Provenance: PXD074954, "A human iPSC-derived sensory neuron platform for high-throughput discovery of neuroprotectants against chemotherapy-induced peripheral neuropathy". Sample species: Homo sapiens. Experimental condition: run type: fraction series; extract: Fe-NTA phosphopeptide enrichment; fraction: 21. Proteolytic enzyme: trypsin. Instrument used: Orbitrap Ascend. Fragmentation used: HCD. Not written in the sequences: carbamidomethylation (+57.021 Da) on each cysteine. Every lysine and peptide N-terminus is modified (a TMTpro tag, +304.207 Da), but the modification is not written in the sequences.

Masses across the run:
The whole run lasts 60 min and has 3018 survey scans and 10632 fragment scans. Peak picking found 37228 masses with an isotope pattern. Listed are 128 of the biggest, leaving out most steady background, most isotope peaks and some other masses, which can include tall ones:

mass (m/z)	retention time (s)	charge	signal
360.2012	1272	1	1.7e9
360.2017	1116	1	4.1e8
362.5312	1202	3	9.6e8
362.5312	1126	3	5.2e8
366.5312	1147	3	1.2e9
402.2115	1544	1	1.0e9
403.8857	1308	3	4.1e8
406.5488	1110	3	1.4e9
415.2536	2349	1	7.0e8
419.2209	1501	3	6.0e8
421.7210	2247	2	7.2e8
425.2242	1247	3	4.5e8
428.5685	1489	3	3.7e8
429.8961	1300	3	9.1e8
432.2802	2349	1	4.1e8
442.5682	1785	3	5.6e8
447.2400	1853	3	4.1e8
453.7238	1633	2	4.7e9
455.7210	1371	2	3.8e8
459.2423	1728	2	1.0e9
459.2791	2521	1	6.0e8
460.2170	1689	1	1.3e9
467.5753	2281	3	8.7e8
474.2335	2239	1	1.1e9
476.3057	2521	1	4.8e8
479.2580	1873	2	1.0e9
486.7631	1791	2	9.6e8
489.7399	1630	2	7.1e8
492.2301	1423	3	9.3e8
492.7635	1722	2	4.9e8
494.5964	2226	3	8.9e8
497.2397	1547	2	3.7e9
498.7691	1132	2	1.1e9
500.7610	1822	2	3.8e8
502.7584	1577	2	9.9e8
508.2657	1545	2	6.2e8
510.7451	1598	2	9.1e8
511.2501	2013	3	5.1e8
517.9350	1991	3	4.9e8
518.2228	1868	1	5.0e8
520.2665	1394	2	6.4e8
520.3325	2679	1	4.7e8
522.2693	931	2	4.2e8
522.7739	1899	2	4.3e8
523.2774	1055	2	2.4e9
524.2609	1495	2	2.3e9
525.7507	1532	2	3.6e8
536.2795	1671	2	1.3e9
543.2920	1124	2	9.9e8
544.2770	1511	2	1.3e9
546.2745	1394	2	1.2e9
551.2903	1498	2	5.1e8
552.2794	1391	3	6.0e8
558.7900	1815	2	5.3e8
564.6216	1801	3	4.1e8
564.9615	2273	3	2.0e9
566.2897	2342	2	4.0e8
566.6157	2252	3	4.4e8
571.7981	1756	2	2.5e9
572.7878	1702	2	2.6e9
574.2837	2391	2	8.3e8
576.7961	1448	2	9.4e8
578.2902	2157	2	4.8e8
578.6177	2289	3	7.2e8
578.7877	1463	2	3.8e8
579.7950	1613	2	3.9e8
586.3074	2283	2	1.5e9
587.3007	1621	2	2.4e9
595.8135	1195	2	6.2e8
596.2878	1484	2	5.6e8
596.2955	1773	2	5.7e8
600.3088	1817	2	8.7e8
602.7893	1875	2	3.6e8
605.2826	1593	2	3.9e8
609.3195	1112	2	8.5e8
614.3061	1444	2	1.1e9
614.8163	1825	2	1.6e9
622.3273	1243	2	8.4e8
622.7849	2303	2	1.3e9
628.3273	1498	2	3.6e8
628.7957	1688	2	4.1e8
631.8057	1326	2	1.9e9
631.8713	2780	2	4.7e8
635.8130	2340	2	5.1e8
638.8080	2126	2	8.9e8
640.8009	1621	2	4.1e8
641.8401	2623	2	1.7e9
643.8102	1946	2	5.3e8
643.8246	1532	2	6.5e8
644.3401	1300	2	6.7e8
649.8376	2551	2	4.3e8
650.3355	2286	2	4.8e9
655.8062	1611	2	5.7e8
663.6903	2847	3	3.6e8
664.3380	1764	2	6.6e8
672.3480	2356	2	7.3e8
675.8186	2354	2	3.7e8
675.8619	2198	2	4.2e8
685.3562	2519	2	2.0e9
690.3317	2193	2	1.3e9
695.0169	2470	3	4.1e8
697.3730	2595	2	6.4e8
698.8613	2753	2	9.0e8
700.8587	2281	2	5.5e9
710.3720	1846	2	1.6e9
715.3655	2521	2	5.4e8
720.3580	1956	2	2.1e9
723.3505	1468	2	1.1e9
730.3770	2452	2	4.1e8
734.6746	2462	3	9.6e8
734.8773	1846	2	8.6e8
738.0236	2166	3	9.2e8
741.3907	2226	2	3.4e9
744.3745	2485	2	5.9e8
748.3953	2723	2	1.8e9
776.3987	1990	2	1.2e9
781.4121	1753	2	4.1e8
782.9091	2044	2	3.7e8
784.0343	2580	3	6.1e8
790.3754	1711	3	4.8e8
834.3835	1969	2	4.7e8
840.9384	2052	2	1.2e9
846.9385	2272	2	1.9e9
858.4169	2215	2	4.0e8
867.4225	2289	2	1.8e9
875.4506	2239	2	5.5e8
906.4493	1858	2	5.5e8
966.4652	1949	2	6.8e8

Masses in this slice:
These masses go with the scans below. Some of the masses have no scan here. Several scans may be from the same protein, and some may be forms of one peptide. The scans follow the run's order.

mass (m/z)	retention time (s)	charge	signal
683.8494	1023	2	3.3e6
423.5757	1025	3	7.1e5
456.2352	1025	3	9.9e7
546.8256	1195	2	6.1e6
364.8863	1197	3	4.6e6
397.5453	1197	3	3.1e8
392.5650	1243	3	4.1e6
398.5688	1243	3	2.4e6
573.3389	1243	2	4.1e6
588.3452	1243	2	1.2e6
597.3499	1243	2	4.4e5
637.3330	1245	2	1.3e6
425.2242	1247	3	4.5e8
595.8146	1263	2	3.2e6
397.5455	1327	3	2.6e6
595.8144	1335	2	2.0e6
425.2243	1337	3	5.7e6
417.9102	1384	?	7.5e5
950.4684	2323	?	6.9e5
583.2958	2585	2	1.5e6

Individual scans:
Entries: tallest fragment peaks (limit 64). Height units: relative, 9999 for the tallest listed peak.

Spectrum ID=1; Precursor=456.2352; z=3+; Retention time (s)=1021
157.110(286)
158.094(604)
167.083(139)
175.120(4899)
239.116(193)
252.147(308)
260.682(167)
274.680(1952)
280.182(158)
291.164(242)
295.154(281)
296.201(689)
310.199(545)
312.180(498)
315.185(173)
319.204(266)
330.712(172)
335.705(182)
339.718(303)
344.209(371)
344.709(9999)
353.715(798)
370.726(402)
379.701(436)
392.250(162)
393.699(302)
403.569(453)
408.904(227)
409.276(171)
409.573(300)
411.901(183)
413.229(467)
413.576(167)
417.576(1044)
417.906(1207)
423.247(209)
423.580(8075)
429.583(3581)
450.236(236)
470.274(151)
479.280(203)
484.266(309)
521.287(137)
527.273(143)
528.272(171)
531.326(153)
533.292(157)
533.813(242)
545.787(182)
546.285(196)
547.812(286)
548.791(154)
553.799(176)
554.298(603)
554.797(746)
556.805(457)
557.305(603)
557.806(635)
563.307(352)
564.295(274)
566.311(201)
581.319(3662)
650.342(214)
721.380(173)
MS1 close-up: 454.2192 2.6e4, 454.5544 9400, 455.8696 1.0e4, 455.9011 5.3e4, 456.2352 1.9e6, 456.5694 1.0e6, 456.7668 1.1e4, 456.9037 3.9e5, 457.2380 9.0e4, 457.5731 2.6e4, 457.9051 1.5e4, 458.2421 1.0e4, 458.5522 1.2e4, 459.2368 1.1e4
Peak annotations:
mz,ion
175.120,y1
312.180,y2
413.229,y3
484.266,y4
581.319,y5
291.164,y5(2+)
392.250,b1
274.680,b2(2+)
310.199,b3(2+)
393.699,b4(2+)
528.272,b7(2+)
157.110,y1-H2O
158.094,y1-NH3
295.154,y2-NH3
563.307,y5-H2O
564.295,y5-NH3
650.342,y6-H3PO4
721.380,y7-H3PO4
531.326,b2-NH3
344.709,b4-H3PO4(2+)
479.280,b7-H3PO4(2+)
547.812,b8-H3PO4(2+)
423.580,parent-H3PO4(3+)
450.236,parent-H2O(3+)
239.116,internal TH
Rank 1: SRAS[+79.9663]PATHR
Conf.: 99%

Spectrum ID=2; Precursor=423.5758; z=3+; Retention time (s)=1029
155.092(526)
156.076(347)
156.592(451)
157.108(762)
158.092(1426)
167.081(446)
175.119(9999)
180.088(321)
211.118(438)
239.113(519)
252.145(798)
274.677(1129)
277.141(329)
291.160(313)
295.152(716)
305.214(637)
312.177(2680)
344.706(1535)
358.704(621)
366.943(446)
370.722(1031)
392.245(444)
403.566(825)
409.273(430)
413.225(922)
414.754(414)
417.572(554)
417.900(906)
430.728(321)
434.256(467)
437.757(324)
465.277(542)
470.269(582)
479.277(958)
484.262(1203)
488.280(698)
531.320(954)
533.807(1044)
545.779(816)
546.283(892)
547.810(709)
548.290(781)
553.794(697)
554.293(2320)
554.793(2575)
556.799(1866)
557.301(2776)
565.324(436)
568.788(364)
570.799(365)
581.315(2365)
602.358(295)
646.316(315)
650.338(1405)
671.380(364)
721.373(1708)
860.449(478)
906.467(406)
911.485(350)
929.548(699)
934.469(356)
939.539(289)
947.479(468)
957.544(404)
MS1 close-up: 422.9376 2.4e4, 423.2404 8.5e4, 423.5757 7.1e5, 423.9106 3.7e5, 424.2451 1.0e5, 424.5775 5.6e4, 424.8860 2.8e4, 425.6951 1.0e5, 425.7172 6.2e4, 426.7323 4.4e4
Relative to scan 1, the neutral mass is about 97.98 Da lighter. Recurring here: scan 1's b1, b2(2+), y1, y2, y3, y4, y5 and y5(2+). Moved by the same mass, divided by the ion's charge: that scan's b4(2+) to 344.706, b7(2+) to 479.277.
Peak annotations:
mz,ion
175.119,y1
312.177,y2
156.592,y2(2+)
413.225,y3
484.262,y4
581.315,y5
291.160,y5(2+)
650.338,y6
721.373,y7
392.245,b1
274.677,b2(2+)
344.706,b4(2+)
957.544,b7
479.277,b7(2+)
157.108,y1-H2O
158.092,y1-NH3
295.152,y2-NH3
860.449,y8-NH3
430.728,y8-NH3(2+)
531.320,b2-NH3
602.358,b3-NH3
671.380,b4-NH3
939.539,b7-H2O
470.269,b7-H2O(2+)
929.548,a7
417.572,parent-H2O(3+)
417.900,parent-NH3(3+)
167.081,internal S[-18.0106]P
211.118,internal TH-CO
239.113,internal TH
305.214,intact tag
Rank 1: SRAS[-18.0106]PATHR
Conf.: 90%

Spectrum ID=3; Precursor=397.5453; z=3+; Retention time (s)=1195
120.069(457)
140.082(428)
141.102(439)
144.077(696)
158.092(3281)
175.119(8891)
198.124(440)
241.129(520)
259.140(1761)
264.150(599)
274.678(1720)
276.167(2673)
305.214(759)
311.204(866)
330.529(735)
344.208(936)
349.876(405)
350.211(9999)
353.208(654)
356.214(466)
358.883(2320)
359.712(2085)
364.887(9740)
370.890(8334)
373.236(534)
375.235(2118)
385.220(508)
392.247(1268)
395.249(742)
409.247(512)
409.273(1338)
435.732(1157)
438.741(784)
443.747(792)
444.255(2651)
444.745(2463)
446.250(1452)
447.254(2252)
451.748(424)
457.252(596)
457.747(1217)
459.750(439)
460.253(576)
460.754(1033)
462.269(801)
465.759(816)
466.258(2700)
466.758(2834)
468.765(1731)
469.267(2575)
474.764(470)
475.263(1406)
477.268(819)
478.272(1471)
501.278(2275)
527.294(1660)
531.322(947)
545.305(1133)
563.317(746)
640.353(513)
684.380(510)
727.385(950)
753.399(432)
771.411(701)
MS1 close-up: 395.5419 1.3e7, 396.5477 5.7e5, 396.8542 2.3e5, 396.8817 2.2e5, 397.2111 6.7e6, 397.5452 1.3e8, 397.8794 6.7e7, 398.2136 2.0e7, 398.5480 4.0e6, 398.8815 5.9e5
Peak annotations:
mz,ion
175.119,y1
276.167,y2
375.235,y3
392.247,b1
274.678,b2(2+)
158.092,y1-NH3
259.140,y2-NH3
444.255,y4-H3PO4
545.305,y5-H3PO4
531.322,b2-NH3
359.712,b4-H3PO4(2+)
409.247,b5-H3PO4(2+)
364.887,parent-H3PO4(3+)
305.214,intact tag
Rank 1: SRTS[+79.9663]VTR
Conf.: 65%
Other contenders: SRT[+79.9663]SVTR - 35%
Positional isomers that this scan does not fully resolve.

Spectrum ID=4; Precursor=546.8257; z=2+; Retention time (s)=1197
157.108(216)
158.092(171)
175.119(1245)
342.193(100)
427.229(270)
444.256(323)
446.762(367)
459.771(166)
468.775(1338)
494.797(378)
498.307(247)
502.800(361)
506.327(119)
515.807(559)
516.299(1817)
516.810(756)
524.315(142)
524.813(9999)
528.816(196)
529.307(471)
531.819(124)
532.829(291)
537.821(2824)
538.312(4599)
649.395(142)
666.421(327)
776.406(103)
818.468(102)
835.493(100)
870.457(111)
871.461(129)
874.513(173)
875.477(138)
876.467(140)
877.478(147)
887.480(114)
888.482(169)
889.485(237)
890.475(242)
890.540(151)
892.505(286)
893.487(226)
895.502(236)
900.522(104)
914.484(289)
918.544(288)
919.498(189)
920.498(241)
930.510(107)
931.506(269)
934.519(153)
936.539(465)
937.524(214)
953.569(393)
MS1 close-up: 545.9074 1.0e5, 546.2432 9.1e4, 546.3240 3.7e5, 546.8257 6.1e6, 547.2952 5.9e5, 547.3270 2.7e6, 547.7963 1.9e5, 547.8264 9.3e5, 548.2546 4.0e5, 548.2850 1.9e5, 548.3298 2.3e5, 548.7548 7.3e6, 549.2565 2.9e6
Peak annotations: -
Rank 1: no peptide assigned

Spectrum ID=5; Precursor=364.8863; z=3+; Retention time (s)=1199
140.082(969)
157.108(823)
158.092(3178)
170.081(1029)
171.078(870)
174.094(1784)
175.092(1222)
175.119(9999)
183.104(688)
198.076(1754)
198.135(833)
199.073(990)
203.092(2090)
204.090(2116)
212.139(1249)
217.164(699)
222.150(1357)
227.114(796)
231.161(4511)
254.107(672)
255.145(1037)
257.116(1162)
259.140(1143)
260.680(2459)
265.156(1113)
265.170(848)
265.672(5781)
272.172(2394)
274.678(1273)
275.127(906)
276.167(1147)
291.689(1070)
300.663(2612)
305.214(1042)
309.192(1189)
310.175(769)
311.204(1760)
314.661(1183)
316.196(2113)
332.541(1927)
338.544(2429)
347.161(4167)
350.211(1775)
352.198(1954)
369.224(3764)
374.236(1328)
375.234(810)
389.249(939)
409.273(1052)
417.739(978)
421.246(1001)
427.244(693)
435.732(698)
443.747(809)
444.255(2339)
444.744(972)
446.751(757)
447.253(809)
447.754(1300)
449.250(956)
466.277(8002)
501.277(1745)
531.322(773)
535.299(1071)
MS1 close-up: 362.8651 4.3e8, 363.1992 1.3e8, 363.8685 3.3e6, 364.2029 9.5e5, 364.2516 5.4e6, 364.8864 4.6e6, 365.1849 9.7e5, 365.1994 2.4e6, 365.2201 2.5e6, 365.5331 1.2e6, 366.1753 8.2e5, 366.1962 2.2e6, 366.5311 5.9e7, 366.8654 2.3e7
Peak annotations:
mz,ion
175.119,y1
276.167,y2
375.234,y3
444.255,y4
274.678,b2(2+)
157.108,y1-H2O
158.092,y1-NH3
259.140,y2-NH3
531.322,b2-NH3
265.672,b2-H2O(2+)
316.196,b3-H2O(2+)
305.214,intact tag
Rank 1: SRTS[-18.0106]VTR
Conf.: 60%
Other contenders: SRT[-18.0106]SVTR - 15%; S[-18.0106]RTSVTR - 15%
Positional isomers that this scan does not fully resolve.

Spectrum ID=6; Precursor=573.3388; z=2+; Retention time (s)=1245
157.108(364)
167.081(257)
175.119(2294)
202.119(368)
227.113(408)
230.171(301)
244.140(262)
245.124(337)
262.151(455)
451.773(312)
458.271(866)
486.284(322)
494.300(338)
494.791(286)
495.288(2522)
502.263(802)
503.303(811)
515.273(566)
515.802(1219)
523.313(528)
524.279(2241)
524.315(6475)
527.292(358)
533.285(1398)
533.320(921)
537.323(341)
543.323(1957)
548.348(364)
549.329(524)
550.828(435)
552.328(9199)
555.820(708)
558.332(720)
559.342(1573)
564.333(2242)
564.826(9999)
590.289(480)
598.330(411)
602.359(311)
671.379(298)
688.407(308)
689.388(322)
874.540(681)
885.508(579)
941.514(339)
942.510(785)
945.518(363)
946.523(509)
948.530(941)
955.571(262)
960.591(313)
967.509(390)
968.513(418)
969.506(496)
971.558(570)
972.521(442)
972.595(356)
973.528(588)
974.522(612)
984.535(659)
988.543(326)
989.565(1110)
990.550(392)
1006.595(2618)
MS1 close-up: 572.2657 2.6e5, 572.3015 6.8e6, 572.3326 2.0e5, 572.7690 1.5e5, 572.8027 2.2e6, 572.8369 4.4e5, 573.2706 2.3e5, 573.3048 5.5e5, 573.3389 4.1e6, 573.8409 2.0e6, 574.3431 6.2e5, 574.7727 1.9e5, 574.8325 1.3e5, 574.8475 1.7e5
Peak annotations:
mz,ion
175.119,y1
262.151,y2
458.271,y4
527.292,y5
598.330,y6
548.348,b2
688.407,b4
971.558,b7
486.284,b7(2+)
157.108,y1-H2O
244.140,y2-H2O
245.124,y2-NH3
602.359,b3-NH3
671.379,b4-NH3
564.333,parent-H2O(2+)
564.826,parent-NH3(2+)
Rank 1: SRAS[-18.0106]PVSR
Conf.: 55%
Other contenders: SRASPVS[-18.0106]R - 15%
Positional isomers that this scan does not fully resolve.

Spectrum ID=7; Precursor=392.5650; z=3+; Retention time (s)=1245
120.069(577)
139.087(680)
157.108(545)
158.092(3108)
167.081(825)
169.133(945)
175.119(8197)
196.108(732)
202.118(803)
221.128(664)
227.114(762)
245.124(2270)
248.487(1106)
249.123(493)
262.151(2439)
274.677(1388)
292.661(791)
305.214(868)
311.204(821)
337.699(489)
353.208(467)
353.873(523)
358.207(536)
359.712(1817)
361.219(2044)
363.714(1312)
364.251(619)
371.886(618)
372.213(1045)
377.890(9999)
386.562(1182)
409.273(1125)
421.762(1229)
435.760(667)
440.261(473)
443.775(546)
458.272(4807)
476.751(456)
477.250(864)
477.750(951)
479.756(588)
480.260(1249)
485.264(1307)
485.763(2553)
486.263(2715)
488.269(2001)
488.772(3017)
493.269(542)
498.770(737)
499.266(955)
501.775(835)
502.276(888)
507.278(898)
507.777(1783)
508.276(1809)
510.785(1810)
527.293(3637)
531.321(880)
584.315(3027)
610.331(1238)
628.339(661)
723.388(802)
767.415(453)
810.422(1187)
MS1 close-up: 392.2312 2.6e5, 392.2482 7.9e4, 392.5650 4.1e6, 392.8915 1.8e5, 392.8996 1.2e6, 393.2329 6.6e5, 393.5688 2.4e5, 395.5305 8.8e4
Peak annotations:
mz,ion
175.119,y1
262.151,y2
361.219,y3
458.272,y4
527.293,y5
628.339,y6
274.677,b2(2+)
359.712,b4(2+)
157.108,y1-H2O
158.092,y1-NH3
245.124,y2-NH3
440.261,y4-H2O
221.128,y4-NH3(2+)
610.331,y6-H2O
767.415,y7-NH3
531.321,b2-NH3
364.251,a1
386.562,parent-H2O(3+)
305.214,intact tag
Rank 1: SRTS[-18.0106]PVSR
Conf.: 85%
Other contenders: SRT[-18.0106]SPVSR - 5%
Positional isomers that this scan does not fully resolve.

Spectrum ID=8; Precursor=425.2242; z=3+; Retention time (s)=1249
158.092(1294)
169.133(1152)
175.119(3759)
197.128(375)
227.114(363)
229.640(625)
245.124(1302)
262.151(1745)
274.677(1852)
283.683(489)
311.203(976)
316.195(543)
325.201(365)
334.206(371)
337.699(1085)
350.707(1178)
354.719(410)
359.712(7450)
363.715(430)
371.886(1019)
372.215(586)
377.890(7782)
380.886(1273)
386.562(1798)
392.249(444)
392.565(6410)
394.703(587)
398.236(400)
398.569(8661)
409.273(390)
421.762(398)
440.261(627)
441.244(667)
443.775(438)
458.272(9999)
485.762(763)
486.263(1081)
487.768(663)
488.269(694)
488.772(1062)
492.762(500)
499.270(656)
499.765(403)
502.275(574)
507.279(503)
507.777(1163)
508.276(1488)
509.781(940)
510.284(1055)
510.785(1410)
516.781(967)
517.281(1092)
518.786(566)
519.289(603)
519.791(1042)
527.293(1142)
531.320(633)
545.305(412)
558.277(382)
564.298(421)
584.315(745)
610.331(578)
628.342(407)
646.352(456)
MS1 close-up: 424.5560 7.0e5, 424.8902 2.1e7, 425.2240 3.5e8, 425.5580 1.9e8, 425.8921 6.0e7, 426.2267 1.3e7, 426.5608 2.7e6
Relative to scan 7, this peptide measures about 97.98 Da heavier. Recurring here: that scan's b2(2+), y1, y2 and y4.
Peak annotations:
mz,ion
175.119,y1
262.151,y2
458.272,y4
229.640,y4(2+)
392.249,b1
274.677,b2(2+)
325.201,b3(2+)
158.092,y1-NH3
245.124,y2-NH3
440.261,y4-H2O
441.244,y4-NH3
527.293,y5-H3PO4
628.342,y6-H3PO4
531.320,b2-NH3
316.195,b3-H2O(2+)
359.712,b4-H3PO4(2+)
392.565,parent-H3PO4(3+)
169.133,internal PV-CO
197.128,internal PV
Rank 1: SRTS[+79.9663]PVSR
Conf.: 80%
Other contenders: SRT[+79.9663]SPVSR - 20%
Positional isomers that this scan does not fully resolve.

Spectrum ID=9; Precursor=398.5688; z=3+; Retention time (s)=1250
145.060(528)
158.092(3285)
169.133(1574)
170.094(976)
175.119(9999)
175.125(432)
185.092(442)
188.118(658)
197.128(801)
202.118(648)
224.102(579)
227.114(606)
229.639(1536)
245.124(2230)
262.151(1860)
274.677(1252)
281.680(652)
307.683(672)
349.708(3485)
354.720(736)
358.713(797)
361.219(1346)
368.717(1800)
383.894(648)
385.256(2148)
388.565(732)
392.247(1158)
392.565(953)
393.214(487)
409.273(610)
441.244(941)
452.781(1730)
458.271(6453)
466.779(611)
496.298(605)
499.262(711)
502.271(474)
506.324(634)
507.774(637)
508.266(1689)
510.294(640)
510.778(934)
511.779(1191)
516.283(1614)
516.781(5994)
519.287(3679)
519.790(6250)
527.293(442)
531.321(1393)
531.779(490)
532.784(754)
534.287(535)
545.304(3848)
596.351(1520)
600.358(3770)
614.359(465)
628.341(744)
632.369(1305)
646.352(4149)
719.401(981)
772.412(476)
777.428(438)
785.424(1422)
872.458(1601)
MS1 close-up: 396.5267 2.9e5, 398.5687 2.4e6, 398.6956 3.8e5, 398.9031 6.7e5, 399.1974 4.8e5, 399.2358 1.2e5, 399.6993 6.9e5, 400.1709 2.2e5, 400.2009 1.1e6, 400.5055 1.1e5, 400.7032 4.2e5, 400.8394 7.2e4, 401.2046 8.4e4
Against scan 7, the neutral mass is about 18.01 Da heavier. Shared peaks include scan 7's b2(2+), y1, y2, y3 and y4. Moved by the same mass, divided by the ion's charge: scan 7's b4(2+) to 368.717, y5 to 545.304, y6 to 646.352.
Peak annotations:
mz,ion
175.119,y1
262.151,y2
361.219,y3
458.271,y4
229.639,y4(2+)
545.304,y5
646.352,y6
392.247,b1
274.677,b2(2+)
368.717,b4(2+)
466.779,b6(2+)
510.294,b7(2+)
158.092,y1-NH3
245.124,y2-NH3
441.244,y4-NH3
527.293,y5-H2O
628.341,y6-H2O
785.424,y7-NH3
393.214,y7-NH3(2+)
531.321,b2-NH3
632.369,b3-NH3
719.401,b4-NH3
392.565,parent-H2O(3+)
169.133,internal PV-CO
185.092,internal SP
197.128,internal PV
Rank 1: SRTSPVSR
Conf.: 99%

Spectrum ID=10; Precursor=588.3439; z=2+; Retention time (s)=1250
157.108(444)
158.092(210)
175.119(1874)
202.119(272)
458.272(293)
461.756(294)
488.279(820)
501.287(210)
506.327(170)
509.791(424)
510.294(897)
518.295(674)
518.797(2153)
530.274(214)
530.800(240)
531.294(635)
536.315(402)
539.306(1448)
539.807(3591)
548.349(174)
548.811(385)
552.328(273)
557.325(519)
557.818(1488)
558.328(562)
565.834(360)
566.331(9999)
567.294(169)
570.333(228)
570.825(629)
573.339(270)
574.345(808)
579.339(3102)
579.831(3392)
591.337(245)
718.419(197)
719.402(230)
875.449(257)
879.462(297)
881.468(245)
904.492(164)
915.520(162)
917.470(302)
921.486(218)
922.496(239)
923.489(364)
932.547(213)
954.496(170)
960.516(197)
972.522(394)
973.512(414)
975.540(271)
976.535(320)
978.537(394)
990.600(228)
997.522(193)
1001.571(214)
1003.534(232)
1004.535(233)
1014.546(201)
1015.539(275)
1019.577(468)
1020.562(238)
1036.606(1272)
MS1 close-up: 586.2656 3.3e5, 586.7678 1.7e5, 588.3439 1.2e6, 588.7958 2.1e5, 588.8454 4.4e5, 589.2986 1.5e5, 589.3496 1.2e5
Peak annotations: -
Rank 1: no confident match

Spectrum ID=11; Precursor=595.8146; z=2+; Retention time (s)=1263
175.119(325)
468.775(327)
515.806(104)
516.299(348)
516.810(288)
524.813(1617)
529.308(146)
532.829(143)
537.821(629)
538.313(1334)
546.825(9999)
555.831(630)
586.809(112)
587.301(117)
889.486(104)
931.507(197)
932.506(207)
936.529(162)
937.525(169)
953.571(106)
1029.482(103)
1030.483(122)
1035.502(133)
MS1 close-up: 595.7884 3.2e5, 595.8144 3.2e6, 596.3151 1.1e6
Peak annotations:
mz,ion
175.119,y1
546.825,parent-H3PO4(2+)
586.809,parent-H2O(2+)
587.301,parent-NH3(2+)
Rank 1: S[+79.9663]RTSVTR
Conf.: 35%
Other contenders: SRTS[+79.9663]VTR - 10%; SRT[+79.9663]SVTR - 5%; SRTSVT[+79.9663]R - 5%
Positional isomers that this scan does not fully resolve.

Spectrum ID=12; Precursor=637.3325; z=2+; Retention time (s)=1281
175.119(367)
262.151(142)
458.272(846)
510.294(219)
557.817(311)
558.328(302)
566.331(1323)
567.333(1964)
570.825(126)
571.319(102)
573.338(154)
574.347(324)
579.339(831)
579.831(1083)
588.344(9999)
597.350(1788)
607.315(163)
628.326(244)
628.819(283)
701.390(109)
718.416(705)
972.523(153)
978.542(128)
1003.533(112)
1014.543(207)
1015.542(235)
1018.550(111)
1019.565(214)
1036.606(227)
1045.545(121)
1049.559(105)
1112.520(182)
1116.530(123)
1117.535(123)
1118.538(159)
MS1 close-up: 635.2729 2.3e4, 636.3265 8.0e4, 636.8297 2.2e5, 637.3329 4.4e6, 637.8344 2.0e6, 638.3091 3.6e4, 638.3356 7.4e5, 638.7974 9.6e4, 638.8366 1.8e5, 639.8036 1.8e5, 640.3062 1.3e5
Against scan 9, this peptide measures about 79.97 Da heavier. Recurring here: scan 9's y1, y2 and y4.
Peak annotations:
mz,ion
175.119,y1
262.151,y2
458.272,y4
718.416,b4-H3PO4
588.344,parent-H3PO4(2+)
628.326,parent-H2O(2+)
628.819,parent-NH3(2+)
Rank 1: SRTS[+79.9663]PVSR
Conf.: 60%
Other contenders: S[+79.9663]RTSPVSR - 25%; SRT[+79.9663]SPVSR - 5%
Positional isomers that this scan does not fully resolve.

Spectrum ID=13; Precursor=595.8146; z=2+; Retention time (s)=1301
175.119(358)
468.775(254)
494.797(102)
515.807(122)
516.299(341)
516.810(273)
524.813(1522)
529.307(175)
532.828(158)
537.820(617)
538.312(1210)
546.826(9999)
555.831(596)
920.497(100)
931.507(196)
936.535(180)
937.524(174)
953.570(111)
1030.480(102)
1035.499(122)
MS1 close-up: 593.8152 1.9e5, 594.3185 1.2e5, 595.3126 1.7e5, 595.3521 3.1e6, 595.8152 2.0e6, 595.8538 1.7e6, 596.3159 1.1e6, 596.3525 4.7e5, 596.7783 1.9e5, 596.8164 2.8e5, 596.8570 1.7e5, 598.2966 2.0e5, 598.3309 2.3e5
Peak annotations:
mz,ion
175.119,y1
546.826,parent-H3PO4(2+)
Rank 1: S[+79.9663]RTSVTR
Conf.: 35%
Other contenders: SRTS[+79.9663]VTR - 10%; SRT[+79.9663]SVTR - 5%; SRTSVT[+79.9663]R - 5%
Positional isomers that this scan does not fully resolve.

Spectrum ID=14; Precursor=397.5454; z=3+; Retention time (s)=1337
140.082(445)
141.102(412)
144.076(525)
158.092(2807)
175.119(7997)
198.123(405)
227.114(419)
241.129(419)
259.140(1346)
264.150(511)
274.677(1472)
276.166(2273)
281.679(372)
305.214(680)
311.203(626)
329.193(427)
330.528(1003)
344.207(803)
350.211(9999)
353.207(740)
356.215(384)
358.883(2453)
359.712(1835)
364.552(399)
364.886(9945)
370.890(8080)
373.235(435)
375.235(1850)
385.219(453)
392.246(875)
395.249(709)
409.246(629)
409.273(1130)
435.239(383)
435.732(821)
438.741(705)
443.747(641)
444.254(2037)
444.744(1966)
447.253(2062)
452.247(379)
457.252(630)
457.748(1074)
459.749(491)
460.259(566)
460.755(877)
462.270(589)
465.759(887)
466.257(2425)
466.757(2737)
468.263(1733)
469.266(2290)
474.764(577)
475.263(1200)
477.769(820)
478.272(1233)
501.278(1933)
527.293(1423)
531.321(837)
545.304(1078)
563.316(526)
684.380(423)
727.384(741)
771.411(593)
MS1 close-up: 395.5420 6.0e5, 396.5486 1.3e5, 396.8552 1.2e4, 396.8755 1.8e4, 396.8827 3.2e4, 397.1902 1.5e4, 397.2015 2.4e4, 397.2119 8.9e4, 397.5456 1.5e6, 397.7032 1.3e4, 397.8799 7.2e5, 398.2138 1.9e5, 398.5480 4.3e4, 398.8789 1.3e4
Peak annotations:
mz,ion
175.119,y1
276.166,y2
375.235,y3
392.246,b1
274.677,b2(2+)
158.092,y1-NH3
259.140,y2-NH3
444.254,y4-H3PO4
545.304,y5-H3PO4
531.321,b2-NH3
359.712,b4-H3PO4(2+)
409.246,b5-H3PO4(2+)
364.886,parent-H3PO4(3+)
305.214,intact tag
Rank 1: SRTS[+79.9663]VTR
Conf.: 65%
Other contenders: SRT[+79.9663]SVTR - 30%
Positional isomers that this scan does not fully resolve.

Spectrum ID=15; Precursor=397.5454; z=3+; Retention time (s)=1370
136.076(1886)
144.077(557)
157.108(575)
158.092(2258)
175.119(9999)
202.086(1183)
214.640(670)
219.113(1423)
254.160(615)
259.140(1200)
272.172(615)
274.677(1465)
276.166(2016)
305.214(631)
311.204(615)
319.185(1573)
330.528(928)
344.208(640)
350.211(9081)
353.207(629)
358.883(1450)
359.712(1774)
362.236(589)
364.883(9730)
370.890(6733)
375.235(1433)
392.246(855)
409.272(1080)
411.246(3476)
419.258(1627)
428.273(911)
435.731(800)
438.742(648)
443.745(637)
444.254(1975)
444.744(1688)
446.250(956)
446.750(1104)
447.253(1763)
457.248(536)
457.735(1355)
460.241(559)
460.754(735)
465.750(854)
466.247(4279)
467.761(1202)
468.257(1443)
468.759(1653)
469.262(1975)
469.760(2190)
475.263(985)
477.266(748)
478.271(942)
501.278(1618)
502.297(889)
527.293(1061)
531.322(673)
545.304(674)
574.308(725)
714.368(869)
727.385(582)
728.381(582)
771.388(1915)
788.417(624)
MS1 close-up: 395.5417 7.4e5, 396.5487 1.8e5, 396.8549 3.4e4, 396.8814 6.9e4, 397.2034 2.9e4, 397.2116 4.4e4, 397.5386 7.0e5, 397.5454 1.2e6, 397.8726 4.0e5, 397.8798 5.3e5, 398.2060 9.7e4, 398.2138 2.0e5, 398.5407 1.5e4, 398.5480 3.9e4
Peak annotations:
mz,ion
175.119,y1
276.166,y2
375.235,y3
392.246,b1
274.677,b2(2+)
157.108,y1-H2O
158.092,y1-NH3
259.140,y2-NH3
444.254,y4-H3PO4
545.304,y5-H3PO4
531.322,b2-NH3
359.712,b4-H3PO4(2+)
364.883,parent-H3PO4(3+)
305.214,intact tag
Rank 1: SRTS[+79.9663]VTR
Conf.: 95%
Other contenders: SRT[+79.9663]SVTR - 5%
Positional isomers that this scan does not fully resolve.

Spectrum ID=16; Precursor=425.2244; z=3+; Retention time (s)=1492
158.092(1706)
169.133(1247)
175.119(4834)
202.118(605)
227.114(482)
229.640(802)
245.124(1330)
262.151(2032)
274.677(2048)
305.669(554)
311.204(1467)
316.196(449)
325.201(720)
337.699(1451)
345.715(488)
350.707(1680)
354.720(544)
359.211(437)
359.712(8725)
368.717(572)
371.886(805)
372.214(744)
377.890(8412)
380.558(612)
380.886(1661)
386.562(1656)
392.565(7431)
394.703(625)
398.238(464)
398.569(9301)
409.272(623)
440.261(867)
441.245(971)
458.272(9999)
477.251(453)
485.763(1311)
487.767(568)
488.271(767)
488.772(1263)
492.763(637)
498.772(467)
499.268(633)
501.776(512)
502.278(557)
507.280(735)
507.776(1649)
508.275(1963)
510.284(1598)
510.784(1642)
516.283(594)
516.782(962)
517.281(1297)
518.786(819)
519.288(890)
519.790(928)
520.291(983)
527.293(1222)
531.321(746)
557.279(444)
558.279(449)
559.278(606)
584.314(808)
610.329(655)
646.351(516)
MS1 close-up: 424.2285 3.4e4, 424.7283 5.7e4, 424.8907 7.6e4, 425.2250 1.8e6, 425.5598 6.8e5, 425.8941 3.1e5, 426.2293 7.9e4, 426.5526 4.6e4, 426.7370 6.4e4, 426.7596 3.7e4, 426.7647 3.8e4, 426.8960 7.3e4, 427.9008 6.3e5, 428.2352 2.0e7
Compared with scan 9, this peptide measures about 79.97 Da heavier. The peaks in common include that scan's b2(2+), y1, y2, y4 and y4(2+).
Peak annotations:
mz,ion
175.119,y1
262.151,y2
458.272,y4
229.640,y4(2+)
274.677,b2(2+)
325.201,b3(2+)
158.092,y1-NH3
245.124,y2-NH3
440.261,y4-H2O
441.245,y4-NH3
527.293,y5-H3PO4
531.321,b2-NH3
316.196,b3-H2O(2+)
359.712,b4-H3PO4(2+)
392.565,parent-H3PO4(3+)
Rank 1: SRTS[+79.9663]PVSR
Conf.: 98%

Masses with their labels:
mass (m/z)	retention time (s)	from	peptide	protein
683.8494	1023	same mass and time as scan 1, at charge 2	SRAS[+79.9663]PATHR	SRRM2
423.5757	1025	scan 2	SRAS[-18.0106]PATHR	SRRM2
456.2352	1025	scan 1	SRAS[+79.9663]PATHR	SRRM2
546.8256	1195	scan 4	no label	-
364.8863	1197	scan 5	SRTS[-18.0106]VTR (site uncertain)	SRRM2
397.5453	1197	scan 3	SRTS[+79.9663]VTR (site uncertain)	SRRM2
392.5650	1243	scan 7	SRTS[-18.0106]PVSR (site uncertain)	SRRM2
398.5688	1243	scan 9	SRTSPVSR	SRRM2
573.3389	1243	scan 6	SRAS[-18.0106]PVSR (uncertain)	SRRM2, if the peptide is right
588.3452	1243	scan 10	no label	-
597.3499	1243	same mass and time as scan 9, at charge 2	SRTSPVSR	SRRM2
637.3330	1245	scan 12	SRTS[+79.9663]PVSR (site uncertain)	SRRM2
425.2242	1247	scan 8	SRTS[+79.9663]PVSR (site uncertain)	SRRM2
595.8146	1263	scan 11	S[+79.9663]RTSVTR (only a guess)	SRRM2, if the peptide is right
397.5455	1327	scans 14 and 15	SRTS[+79.9663]VTR (site uncertain)	SRRM2
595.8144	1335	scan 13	S[+79.9663]RTSVTR (only a guess)	SRRM2, if the peptide is right
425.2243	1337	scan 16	SRTS[+79.9663]PVSR	SRRM2
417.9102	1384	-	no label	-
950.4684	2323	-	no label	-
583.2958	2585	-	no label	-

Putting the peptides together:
- Scans 1, 2, 3, 5, 7, 8, 9, 12, 14, 15 and 16: 3 peptides of Serine/arginine repetitive matrix protein 2 (SRRM2, Q9UQ35). These scans cover residues 1866-1874, 1890-1897 and 1902-1908 of its 2752 residues. Scans 6, 11 and 13 may belong here too.